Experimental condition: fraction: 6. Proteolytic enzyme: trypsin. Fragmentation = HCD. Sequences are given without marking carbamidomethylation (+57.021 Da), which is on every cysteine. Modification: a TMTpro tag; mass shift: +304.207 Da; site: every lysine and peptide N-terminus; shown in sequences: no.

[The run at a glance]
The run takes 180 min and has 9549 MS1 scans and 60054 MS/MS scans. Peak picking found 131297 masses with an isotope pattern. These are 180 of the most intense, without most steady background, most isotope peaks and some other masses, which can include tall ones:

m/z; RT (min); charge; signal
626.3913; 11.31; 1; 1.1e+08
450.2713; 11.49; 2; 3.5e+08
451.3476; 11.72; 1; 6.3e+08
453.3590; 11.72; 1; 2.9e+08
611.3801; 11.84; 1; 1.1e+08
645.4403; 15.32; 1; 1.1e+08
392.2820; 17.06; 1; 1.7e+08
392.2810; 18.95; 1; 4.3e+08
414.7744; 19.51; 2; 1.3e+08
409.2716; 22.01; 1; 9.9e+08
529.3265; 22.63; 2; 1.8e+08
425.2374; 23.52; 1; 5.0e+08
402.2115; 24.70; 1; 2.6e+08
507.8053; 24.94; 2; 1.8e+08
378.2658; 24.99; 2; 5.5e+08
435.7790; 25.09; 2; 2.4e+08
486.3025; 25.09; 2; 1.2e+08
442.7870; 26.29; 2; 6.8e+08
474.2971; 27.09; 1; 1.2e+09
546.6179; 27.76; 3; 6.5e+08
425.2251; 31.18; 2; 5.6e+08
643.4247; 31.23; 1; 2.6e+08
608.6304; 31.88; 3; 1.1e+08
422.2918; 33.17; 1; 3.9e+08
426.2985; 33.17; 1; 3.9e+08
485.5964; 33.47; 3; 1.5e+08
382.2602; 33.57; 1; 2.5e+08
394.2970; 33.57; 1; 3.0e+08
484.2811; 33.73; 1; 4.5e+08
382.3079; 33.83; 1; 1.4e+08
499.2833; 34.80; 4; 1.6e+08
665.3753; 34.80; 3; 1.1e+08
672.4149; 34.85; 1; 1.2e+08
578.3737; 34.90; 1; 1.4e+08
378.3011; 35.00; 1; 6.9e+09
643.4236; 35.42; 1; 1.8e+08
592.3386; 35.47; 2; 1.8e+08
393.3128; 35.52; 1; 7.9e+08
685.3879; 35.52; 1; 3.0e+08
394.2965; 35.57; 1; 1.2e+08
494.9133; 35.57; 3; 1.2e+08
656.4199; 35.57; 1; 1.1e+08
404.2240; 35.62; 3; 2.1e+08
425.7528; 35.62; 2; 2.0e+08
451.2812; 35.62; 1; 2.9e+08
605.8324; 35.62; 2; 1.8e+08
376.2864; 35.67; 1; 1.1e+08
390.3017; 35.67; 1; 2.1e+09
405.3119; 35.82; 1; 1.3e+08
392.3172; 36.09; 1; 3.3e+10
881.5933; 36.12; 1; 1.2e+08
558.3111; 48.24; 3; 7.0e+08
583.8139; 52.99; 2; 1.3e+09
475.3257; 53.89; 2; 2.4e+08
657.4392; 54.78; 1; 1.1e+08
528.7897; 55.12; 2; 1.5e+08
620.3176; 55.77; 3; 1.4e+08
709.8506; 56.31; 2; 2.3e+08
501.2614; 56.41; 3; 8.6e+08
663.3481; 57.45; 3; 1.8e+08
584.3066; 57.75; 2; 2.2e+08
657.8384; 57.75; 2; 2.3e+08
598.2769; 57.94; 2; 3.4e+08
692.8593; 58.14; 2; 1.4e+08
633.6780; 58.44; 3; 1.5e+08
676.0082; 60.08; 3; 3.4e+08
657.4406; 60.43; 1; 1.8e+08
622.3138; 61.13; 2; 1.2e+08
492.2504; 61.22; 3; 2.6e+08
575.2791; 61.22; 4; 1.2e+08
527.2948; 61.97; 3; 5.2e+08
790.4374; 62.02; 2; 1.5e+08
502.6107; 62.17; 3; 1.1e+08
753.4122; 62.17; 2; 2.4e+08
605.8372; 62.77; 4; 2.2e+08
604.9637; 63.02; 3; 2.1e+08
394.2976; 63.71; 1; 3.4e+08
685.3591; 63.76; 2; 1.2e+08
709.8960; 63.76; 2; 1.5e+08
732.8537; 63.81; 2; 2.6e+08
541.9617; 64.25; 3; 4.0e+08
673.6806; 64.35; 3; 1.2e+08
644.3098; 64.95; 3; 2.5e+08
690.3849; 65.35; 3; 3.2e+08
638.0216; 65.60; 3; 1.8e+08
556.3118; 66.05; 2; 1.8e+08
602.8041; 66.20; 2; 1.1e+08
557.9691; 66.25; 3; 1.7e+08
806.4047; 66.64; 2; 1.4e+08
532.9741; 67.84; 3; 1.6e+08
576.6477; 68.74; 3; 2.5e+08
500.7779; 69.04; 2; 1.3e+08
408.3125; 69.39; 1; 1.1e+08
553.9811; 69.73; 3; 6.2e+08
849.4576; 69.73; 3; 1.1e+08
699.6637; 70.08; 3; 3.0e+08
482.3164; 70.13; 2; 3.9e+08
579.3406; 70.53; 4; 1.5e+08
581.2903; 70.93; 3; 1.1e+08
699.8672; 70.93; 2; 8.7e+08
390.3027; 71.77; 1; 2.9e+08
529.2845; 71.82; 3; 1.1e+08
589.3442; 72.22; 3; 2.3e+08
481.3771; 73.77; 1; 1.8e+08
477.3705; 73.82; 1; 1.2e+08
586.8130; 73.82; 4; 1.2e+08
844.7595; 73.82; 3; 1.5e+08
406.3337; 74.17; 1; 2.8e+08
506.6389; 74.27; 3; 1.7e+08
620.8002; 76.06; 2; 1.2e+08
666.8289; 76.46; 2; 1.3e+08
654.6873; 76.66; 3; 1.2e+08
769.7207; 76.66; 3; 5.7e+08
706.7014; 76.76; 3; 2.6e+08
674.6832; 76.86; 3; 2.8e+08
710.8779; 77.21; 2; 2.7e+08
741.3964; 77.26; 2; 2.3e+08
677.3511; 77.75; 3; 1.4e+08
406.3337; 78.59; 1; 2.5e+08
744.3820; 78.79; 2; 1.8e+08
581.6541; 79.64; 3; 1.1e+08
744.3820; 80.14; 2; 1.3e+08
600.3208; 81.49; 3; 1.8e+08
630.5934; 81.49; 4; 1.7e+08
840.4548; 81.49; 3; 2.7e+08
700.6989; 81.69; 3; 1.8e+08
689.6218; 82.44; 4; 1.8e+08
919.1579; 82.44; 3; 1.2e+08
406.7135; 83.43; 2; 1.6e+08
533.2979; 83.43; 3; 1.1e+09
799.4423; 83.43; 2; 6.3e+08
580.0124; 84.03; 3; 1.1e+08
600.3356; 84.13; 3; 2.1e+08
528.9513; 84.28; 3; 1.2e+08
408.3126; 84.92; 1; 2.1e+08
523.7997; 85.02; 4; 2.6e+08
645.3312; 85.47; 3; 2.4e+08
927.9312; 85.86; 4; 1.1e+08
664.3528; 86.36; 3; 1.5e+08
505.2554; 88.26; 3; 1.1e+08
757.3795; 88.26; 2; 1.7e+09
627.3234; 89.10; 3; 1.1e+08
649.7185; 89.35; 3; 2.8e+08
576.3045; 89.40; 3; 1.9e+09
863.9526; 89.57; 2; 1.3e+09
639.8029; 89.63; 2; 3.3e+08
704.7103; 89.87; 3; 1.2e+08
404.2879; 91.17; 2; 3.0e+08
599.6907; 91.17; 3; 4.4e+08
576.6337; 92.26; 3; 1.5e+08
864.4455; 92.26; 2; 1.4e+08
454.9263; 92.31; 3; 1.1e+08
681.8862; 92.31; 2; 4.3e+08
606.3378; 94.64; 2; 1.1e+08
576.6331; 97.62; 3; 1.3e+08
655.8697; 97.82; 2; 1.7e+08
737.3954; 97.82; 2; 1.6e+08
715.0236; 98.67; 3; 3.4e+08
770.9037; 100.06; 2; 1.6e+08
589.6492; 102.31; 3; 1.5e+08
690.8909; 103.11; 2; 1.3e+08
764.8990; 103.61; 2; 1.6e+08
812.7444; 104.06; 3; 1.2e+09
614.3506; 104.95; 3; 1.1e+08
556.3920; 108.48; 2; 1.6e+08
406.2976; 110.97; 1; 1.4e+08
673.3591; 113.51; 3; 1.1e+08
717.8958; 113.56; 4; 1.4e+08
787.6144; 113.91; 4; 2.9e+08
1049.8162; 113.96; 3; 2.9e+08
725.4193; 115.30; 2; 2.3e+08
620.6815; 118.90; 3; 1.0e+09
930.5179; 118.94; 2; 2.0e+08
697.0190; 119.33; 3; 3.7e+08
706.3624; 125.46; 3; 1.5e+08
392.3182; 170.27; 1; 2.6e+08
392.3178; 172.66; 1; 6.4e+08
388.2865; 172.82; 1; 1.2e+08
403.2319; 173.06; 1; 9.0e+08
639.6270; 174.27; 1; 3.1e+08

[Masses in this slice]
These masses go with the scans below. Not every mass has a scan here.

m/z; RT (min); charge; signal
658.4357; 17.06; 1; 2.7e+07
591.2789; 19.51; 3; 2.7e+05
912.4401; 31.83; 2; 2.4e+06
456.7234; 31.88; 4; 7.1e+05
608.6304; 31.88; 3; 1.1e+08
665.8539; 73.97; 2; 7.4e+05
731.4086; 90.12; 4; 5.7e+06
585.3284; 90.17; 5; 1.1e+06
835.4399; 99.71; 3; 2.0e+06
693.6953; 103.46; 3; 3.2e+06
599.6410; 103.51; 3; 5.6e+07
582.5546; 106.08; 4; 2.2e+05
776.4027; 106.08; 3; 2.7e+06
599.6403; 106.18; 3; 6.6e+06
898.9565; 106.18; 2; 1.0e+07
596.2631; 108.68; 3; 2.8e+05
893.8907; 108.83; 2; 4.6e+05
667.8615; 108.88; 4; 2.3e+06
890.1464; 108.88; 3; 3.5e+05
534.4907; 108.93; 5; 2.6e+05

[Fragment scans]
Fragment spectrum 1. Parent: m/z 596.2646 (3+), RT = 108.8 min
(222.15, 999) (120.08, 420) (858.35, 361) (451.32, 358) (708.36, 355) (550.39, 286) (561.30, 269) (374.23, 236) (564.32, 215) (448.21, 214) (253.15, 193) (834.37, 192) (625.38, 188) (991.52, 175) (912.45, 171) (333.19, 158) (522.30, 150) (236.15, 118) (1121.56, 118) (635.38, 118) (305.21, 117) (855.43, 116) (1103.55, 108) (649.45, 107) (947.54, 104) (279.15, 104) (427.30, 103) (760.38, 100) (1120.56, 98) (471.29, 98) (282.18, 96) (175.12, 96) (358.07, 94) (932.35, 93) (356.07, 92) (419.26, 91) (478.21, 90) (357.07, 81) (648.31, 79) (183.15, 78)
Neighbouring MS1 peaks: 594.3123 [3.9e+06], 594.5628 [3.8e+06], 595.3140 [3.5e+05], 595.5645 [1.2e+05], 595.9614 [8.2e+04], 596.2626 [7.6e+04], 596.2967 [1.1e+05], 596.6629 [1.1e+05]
What each peak is: immonium F at 120.08; y1 at 175.12; tag ion at 305.21; y3 at 333.19; b1 at 419.26; y4 at 448.21; y5 at 561.30; b3-H3PO4 at 648.31; y6 at 708.36; b5-H3PO4 at 834.37; y7 at 855.43; y8 at 912.45; b5 at 932.35
Possible sequences:
#1 NS(ph)CEGFFLDASR (99%)

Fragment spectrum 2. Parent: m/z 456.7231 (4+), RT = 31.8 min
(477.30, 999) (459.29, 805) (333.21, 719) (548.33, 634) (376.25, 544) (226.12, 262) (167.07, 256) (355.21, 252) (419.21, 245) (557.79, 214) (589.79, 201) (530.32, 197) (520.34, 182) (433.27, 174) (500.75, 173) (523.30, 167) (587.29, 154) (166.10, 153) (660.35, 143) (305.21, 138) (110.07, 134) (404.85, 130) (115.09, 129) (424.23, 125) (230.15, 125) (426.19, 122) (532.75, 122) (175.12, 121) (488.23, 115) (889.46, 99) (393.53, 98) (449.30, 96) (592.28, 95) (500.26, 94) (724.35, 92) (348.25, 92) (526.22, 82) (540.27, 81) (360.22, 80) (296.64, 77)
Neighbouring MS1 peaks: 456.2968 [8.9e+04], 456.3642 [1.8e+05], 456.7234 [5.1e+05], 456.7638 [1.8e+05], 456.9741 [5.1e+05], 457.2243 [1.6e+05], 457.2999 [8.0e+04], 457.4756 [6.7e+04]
What each peak is: immonium H at 110.07; y1 at 175.12; int PQ at 226.12; tag ion at 305.21; a1 at 348.25; y3-CH4SO at 355.21; b1 at 376.25; y3 at 419.21; y10^3 at 426.19; a2 at 449.30; b2-H2O at 459.29; b2 at 477.30; y4-H3PO4 at 488.23; a3 at 520.34; y8^2 at 526.22; b3-H2O at 530.32; b3 at 548.33; y5-H3PO4 at 587.29; y10-H3PO4^2 at 589.79; int PQTQH at 592.28; y6-H3PO4 at 724.35
Possible sequences:
#1 ATAPQTQHVS(ph)PM(ox)R (98%)

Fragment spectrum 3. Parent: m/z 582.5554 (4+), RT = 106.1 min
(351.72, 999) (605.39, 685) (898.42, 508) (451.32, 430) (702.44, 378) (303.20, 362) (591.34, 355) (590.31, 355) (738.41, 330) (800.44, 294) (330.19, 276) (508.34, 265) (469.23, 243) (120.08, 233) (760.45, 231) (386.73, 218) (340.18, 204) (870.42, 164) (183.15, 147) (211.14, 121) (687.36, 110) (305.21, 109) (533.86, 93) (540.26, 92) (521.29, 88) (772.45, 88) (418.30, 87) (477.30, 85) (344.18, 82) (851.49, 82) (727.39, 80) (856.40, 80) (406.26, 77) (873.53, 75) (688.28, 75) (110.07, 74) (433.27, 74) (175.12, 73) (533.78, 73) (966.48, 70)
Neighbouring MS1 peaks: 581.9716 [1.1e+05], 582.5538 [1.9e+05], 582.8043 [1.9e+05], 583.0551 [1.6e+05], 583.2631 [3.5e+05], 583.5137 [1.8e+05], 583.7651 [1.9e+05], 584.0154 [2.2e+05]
What each peak is: int PL-CO at 183.15; int PL at 211.14; y3^2 at 303.20; tag ion at 305.21; int PLE at 340.18; y4^2 at 351.72; b1 at 406.26; y1 at 451.32; int PLEE at 469.23; y2 at 508.34; b2 at 521.29; int PLEEA at 540.26; b3-H3PO4 at 590.31; y3 at 605.39; b4-H3PO4 at 687.36; b3 at 688.28; y4 at 702.44; b5-H3PO4 at 800.44; a5 at 870.42; b5 at 898.42
Possible sequences:
#1 TDS(ph)PLPLEEASTPPGK (99%)

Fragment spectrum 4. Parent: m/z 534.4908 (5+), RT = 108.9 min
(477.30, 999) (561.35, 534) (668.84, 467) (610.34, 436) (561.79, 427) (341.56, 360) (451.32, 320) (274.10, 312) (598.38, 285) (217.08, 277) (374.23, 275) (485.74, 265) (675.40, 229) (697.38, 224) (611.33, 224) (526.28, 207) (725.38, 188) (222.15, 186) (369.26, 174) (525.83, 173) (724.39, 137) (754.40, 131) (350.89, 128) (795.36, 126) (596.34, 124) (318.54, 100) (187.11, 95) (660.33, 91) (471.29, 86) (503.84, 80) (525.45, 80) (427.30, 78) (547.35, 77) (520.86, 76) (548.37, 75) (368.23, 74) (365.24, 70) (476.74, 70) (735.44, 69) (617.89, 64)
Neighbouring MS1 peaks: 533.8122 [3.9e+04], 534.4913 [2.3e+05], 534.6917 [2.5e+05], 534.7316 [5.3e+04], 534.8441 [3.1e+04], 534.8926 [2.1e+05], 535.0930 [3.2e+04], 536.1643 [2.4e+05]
What each peak is: int ASD at 274.10; y3^2 at 368.23; b1^2 at 369.26; y1 at 451.32; b3-H3PO4^2 at 477.30; b4-H3PO4^2 at 525.83; y6^2 at 526.28; b5-H3PO4^2 at 561.35; y7^2 at 561.79; y2 at 598.38; b5^2 at 610.34; y8^2 at 611.33; b6-H3PO4^2 at 617.89; y9-NH3^2 at 660.33; y9^2 at 668.84; b7-H3PO4^2 at 675.40; b7^2 at 724.39; y10^2 at 725.38; y3 at 735.44
Possible sequences:
#1 KFS(ph)PALDVASDNHFK (98%)

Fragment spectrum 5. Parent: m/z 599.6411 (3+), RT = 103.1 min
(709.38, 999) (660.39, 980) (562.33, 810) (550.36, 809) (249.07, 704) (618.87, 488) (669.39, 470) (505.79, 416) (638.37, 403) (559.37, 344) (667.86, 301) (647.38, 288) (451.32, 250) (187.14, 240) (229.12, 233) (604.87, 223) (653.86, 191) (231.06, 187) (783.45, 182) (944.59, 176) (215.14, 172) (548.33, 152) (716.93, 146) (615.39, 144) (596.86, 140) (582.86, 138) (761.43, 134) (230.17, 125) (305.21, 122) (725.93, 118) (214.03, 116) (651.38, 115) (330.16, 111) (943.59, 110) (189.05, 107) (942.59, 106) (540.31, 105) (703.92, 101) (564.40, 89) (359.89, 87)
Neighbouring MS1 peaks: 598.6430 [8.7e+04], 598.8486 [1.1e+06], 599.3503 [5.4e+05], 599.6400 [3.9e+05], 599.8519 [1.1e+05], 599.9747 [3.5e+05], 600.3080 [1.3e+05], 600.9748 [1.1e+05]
What each peak is: int LT-CO at 187.14; int LT at 215.14; int LD at 229.12; y2-H2O at 231.06; y2 at 249.07; tag ion at 305.21; int TLD at 330.16; b7-H3PO4^2 at 505.79; b8-H3PO4^2 at 562.33; b3 at 615.39; b9-H3PO4^2 at 618.87; b9^2 at 667.86; b10-H3PO4^2 at 669.39; b10-H2O^2 at 709.38; b11-H3PO4^2 at 725.93; b12-H3PO4^2 at 783.45
Possible sequences:
#1 GPRPQTS(ph)LLTLDD (75%)
#2 GPRPQT(ph)SLLTLDD (20%)
Same sequence; the site is what is uncertain.

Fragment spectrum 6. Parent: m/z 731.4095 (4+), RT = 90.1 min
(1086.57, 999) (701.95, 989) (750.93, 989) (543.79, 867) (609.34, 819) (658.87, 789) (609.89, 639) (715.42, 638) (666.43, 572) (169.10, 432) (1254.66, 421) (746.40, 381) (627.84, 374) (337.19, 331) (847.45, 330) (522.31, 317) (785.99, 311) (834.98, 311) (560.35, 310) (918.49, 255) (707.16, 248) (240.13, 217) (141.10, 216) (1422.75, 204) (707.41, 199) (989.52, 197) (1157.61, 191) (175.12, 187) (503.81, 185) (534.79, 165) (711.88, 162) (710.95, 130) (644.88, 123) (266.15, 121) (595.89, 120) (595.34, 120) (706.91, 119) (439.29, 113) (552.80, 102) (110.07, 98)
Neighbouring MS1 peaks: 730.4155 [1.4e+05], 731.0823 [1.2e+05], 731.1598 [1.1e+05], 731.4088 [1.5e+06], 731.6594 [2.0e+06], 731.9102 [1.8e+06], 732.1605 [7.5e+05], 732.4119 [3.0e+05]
What each peak is: immonium H at 110.07; int AP-CO at 141.10; int AP at 169.10; y1 at 175.12; int APA at 240.13; int PAP at 266.15; int APAP at 337.19; b3-H3PO4^2 at 439.29; b4-H3PO4^2 at 503.81; y4 at 522.31; y10-H2O^2 at 534.79; y10^2 at 543.79; b4^2 at 552.80; b5-H3PO4^2 at 560.35; y5 at 609.34; b6-H3PO4^2 at 609.89; y12^2 at 627.84; b6^2 at 658.87; b7-H3PO4^2 at 666.43; b8-H3PO4^2 at 701.95; parent-H3PO4^4 at 706.91; parent-H3PO4^4+i at 707.16; parent-H3PO4^4+2i at 707.41; y14^2 at 711.88; b7^2 at 715.42; y6 at 746.40; b8^2 at 750.93; b10-H3PO4^2 at 785.99; b10^2 at 834.98; y7 at 847.45; y8 at 918.49; y9 at 989.52; y10 at 1086.57; y11 at 1157.61; y12 at 1254.66; y14 at 1422.75
Possible sequences:
#1 AKS(ph)ELVLAPAPAPAATHSPLHR (65%)

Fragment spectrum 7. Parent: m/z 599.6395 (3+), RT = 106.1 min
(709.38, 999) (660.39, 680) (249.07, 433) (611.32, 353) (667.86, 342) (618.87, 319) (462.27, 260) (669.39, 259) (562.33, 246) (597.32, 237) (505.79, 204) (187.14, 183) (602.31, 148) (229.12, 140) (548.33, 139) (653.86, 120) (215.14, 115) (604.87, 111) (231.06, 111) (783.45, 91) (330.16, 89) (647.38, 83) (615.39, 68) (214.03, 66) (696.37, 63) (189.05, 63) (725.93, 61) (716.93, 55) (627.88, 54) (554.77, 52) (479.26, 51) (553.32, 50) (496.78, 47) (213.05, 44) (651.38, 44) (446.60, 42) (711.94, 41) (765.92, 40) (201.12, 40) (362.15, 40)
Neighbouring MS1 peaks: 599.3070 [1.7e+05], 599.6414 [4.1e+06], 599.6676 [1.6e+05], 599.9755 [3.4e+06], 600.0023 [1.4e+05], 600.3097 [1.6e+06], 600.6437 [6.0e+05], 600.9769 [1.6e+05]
What each peak is: int LT-CO at 187.14; int SL at 201.12; int LT at 215.14; int LD at 229.12; y2-H2O at 231.06; y2 at 249.07; int TLD at 330.16; y3 at 362.15; b6-H3PO4^2 at 462.27; b7-H3PO4^2 at 505.79; b7^2 at 554.77; b8-H3PO4^2 at 562.33; b8-H2O^2 at 602.31; b8^2 at 611.32; b3 at 615.39; b9-H3PO4^2 at 618.87; b9^2 at 667.86; b10-H3PO4^2 at 669.39; b10-H2O^2 at 709.38; b11-H3PO4^2 at 725.93; b11-H2O^2 at 765.92; b12-H3PO4^2 at 783.45
Possible sequences:
#1 GPRPQT(ph)SLLTLDD (85%)
#2 GPRPQTS(ph)LLTLDD (10%)
Same sequence; the site is what is uncertain.

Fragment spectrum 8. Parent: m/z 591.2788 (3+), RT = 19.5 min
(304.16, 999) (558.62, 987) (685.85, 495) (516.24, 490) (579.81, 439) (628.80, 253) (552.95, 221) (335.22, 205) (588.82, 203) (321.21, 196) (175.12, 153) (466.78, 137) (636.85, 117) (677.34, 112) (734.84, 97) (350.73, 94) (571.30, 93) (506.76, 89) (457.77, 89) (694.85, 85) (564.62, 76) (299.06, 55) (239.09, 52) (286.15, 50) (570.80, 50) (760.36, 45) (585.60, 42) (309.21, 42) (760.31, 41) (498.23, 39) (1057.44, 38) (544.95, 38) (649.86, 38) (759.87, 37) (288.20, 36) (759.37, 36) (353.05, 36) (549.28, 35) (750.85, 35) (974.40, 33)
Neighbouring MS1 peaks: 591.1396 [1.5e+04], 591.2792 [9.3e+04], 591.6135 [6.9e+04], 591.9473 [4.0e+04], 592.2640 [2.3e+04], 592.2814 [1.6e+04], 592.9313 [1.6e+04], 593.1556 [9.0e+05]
What each peak is: y1 at 175.12; y2-H2O at 286.15; y2 at 304.16; b2^2 at 309.21; b3-H3PO4^2 at 350.73; b5-H3PO4^2 at 457.77; y4-H2O at 498.23; b5^2 at 506.76; y4 at 516.24; parent-H3PO4^3 at 558.62; b7-H3PO4^2 at 579.81; parent-NH3^3 at 585.60; b7^2 at 628.80; b9-H3PO4^2 at 685.85; b9^2 at 734.84; y6 at 760.31; y8 at 974.40; y9-H3PO4 at 1057.44
Possible sequences:
#1 RRT(ph)VDEDPDER (99%)

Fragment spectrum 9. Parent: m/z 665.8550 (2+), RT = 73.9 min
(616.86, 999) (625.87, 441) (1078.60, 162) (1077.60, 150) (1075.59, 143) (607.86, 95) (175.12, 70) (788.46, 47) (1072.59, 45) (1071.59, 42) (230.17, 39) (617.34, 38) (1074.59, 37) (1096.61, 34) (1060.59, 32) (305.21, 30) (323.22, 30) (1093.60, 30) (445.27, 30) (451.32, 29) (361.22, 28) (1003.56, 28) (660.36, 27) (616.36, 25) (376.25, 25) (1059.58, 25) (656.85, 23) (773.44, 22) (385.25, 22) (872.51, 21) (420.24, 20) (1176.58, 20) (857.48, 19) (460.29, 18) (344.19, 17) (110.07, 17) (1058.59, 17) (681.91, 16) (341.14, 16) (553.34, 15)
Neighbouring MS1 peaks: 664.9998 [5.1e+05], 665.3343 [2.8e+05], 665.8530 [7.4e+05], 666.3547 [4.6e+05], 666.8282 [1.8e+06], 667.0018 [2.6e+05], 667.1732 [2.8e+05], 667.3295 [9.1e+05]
What each peak is: y1 at 175.12; tag ion at 305.21; y3-NH3 at 344.19; y3 at 361.22; b1 at 376.25; b2-H3PO4 at 445.27; y4 at 460.29; parent-H3PO4^2 at 616.86; parent-H2O^2 at 656.85; b4-H3PO4 at 660.36; b5-H3PO4 at 773.44; y7 at 788.46; y8-H3PO4 at 857.48; b6-H3PO4 at 872.51
Possible sequences:
#1 AS(ph)TNLVSVR (95%)

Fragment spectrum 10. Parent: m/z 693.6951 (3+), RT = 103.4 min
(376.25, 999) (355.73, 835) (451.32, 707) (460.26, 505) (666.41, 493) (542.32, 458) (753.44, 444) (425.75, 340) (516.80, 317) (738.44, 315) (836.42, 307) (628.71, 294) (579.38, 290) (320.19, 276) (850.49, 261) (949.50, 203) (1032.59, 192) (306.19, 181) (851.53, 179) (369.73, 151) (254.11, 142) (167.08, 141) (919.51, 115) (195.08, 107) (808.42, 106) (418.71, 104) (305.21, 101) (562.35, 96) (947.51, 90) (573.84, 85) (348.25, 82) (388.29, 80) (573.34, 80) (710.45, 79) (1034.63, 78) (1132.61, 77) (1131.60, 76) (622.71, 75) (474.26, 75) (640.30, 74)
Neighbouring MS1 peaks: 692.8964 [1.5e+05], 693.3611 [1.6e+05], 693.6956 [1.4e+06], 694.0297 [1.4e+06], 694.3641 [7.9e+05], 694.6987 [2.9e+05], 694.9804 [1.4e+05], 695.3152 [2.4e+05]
What each peak is: tag ion at 305.21; a1 at 348.25; b1 at 376.25; y5^2 at 425.75; y1 at 451.32; y6-H3PO4^2 at 460.26; y7-H3PO4^2 at 516.80; b3-H3PO4 at 542.32; y2-NH3 at 562.35; y8-H3PO4^2 at 573.34; y8-H3PO4^2+i at 573.84; y2 at 579.38; b3 at 640.30; y3 at 666.41; b5-H3PO4 at 738.44; y4 at 753.44; a5 at 808.42; b5 at 836.42; y5 at 850.49; b6-H3PO4 at 851.53; y6-H3PO4 at 919.51; b6 at 949.50; y7-H3PO4 at 1032.59; b8-H3PO4 at 1131.60; b8-H3PO4+i at 1132.61
Possible sequences:
#1 APS(ph)PVLLS(ph)PSSQK (99%)

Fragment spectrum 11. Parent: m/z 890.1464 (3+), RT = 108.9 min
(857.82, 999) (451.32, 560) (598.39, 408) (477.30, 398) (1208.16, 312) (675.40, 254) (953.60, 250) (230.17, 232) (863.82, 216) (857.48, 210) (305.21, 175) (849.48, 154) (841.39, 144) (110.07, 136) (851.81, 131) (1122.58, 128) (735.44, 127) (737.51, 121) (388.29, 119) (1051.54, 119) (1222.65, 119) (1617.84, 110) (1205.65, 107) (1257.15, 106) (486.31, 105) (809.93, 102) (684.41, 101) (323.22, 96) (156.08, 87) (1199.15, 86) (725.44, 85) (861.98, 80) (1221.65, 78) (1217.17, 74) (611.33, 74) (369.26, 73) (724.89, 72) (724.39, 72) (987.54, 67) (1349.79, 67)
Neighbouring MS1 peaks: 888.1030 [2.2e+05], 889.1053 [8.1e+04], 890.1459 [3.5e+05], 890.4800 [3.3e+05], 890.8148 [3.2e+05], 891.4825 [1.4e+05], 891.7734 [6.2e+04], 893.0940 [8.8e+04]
The same neutral mass as scan 4, at another charge and at about the same time. Recurring here: that scan's b1^2, b7^2, y1, y2, y3 and y8^2.
What each peak is: immonium H at 110.07; tag ion at 305.21; b1^2 at 369.26; y1 at 451.32; b3-H3PO4^2 at 477.30; y2 at 598.39; y8^2 at 611.33; b7-H3PO4^2 at 675.40; b7^2 at 724.39; b7^2+i at 724.89; y3 at 735.44; b1 at 737.51; y4 at 849.48; parent-H3PO4^3 at 857.48; b3-H3PO4 at 953.60; y6 at 1051.54; y7 at 1122.58; y8 at 1221.65; b7-H3PO4 at 1349.79; y12 at 1617.84
Possible sequences:
#1 KFS(ph)PALDVASDNHFK (99%)

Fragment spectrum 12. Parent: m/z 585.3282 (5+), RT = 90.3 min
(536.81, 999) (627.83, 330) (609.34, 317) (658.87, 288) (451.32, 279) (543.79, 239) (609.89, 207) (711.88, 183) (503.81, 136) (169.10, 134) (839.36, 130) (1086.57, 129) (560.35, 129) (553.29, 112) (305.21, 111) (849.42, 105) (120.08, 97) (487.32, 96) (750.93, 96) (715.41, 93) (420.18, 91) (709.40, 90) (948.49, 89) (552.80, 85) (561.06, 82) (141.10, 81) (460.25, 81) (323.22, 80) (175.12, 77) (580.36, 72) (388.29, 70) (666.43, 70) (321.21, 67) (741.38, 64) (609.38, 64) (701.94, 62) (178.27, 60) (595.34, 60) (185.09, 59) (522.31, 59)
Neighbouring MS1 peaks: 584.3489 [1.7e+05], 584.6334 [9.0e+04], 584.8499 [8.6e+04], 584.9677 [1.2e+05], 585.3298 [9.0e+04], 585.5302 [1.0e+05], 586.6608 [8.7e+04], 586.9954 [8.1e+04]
What each peak is: int AP-CO at 141.10; int AP at 169.10; y1 at 175.12; int SP at 185.09; tag ion at 305.21; b4-H3PO4^2 at 503.81; y4 at 522.31; y10^2 at 543.79; b4^2 at 552.80; b5-H3PO4^2 at 560.35; y5 at 609.34; b6-H3PO4^2 at 609.89; y12^2 at 627.83; b6^2 at 658.87; b7-H3PO4^2 at 666.43; b8-H3PO4^2 at 701.94; y14^2 at 711.88; b7^2 at 715.41; b8^2 at 750.93; y10 at 1086.57
Possible sequences:
#1 AKS(ph)ELVLAPAPAPAATHSPLHR (80%)

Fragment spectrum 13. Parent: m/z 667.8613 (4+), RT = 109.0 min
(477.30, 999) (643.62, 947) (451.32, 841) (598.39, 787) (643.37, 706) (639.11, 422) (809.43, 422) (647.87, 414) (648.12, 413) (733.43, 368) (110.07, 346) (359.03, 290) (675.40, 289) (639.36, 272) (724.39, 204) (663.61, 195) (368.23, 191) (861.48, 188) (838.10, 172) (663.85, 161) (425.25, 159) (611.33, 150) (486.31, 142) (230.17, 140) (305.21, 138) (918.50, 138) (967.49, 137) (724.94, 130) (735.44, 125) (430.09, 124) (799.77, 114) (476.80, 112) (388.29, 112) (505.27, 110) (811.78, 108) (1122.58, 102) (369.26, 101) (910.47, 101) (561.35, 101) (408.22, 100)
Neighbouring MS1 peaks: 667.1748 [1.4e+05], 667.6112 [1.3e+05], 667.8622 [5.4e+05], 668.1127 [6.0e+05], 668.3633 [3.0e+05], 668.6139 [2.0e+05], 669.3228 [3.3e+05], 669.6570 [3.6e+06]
The same neutral mass as scan 11, in a different charge state and at about the same time. Shared peaks include that scan's b1^2, b7^2, y1, y2, y3, y7 and y8^2.
What each peak is: immonium H at 110.07; tag ion at 305.21; y3^2 at 368.23; b1^2 at 369.26; y4^2 at 425.25; y1 at 451.32; b3-H3PO4^2 at 477.30; b5-H3PO4^2 at 561.35; y2 at 598.39; y8^2 at 611.33; parent-H3PO4^4 at 643.37; parent-H3PO4^4+i at 643.62; parent-NH3^4 at 663.61; parent-NH3^4+i at 663.85; b7-H3PO4^2 at 675.40; b7^2 at 724.39; b8-H3PO4^2 at 724.94; y3 at 735.44; y12^2 at 809.43; b11-H3PO4^2 at 861.48; b11^2 at 910.47; b12-H3PO4^2 at 918.50; b12^2 at 967.49; y7 at 1122.58
Possible sequences:
#1 KFS(ph)PALDVASDNHFK (98%)

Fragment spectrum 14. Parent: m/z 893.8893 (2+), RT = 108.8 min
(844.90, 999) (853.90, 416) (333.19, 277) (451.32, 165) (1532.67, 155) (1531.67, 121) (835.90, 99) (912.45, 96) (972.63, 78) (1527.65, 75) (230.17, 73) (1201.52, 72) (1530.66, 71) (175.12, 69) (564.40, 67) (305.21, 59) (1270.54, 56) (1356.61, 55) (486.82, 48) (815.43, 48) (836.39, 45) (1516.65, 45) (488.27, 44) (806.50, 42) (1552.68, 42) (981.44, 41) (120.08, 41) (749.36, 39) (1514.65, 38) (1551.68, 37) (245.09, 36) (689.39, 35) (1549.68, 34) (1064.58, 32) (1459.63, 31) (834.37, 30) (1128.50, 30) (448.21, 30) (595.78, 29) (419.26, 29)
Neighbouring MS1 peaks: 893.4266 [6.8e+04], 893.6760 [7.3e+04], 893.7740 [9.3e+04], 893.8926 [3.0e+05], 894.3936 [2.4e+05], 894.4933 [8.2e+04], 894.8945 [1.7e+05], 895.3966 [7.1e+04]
The same neutral mass as scan 1, in a different charge state and at about the same time. Shared peaks include that scan's b1, y1, y3, y4 and y8.
What each peak is: immonium F at 120.08; y1 at 175.12; tag ion at 305.21; y3 at 333.19; b1 at 419.26; y4 at 448.21; b2-H3PO4 at 488.27; b5-H3PO4 at 834.37; parent-H3PO4^2 at 844.90; y8 at 912.45; b6-H3PO4 at 981.44; b7-H3PO4 at 1128.50; y10 at 1201.52; y11-H3PO4 at 1270.54; b9-H3PO4 at 1356.61
Possible sequences:
#1 NS(ph)CEGFFLDASR (99%)

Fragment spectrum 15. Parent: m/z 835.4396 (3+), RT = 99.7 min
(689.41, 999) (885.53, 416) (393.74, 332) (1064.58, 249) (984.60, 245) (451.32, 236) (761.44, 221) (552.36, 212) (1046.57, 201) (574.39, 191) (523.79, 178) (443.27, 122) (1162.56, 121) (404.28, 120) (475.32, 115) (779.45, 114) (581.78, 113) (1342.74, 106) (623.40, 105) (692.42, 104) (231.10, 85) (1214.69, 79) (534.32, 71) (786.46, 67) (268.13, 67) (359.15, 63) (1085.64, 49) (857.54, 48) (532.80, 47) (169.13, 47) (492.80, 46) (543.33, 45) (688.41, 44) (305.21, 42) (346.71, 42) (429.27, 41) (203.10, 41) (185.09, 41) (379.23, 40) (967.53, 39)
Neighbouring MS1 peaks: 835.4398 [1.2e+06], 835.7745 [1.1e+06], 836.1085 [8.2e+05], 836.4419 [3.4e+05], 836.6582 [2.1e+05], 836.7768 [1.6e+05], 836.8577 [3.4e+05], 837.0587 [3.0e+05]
What each peak is: int PS at 185.09; int TE-CO at 203.10; int TE at 231.10; tag ion at 305.21; y4-H3PO4^2 at 346.71; int TEQ at 359.15; b1 at 404.28; y1 at 451.32; b2 at 475.32; y8-H3PO4^2 at 532.80; y2 at 552.36; b3 at 574.39; y8^2 at 581.78; y3 at 623.40; b4 at 689.41; y4-H3PO4 at 692.42; y5-H3PO4 at 779.45; b5 at 786.46; a6 at 857.54; b6 at 885.53; y7-H3PO4 at 967.53; b7 at 984.60; y8-H3PO4 at 1064.58; b8 at 1085.64; y8 at 1162.56; b9 at 1214.69; b10 at 1342.74
Possible sequences:
#1 VAVDPVVTEQPSTSS(ph)ATK (85%)
#2 VAVDPVVTEQPSTS(ph)SATK (10%)
Same sequence; the site is what is uncertain.

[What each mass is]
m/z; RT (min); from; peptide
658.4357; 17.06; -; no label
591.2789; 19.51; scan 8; RRT(ph)VDEDPDER
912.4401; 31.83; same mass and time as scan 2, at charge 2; ATAPQTQHVS(ph)PM(ox)R
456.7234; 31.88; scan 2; ATAPQTQHVS(ph)PM(ox)R
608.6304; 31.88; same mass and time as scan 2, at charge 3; ATAPQTQHVS(ph)PM(ox)R
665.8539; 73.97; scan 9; AS(ph)TNLVSVR
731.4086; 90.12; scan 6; AKS(ph)ELVLAPAPAPAATHSPLHR (uncertain)
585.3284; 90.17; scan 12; AKS(ph)ELVLAPAPAPAATHSPLHR (uncertain)
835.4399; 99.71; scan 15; VAVDPVVTEQPSTSS(ph)ATK (site uncertain)
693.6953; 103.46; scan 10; APS(ph)PVLLS(ph)PSSQK
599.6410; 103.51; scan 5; GPRPQTS(ph)LLTLDD (site uncertain)
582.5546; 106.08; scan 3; TDS(ph)PLPLEEASTPPGK
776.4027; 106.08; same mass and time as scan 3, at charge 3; TDS(ph)PLPLEEASTPPGK
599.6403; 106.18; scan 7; GPRPQT(ph)SLLTLDD (site uncertain)
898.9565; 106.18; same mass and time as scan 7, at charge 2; GPRPQT(ph)SLLTLDD (site uncertain)
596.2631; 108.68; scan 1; NS(ph)CEGFFLDASR
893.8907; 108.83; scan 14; NS(ph)CEGFFLDASR
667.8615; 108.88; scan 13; KFS(ph)PALDVASDNHFK
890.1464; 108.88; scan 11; KFS(ph)PALDVASDNHFK
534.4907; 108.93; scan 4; KFS(ph)PALDVASDNHFK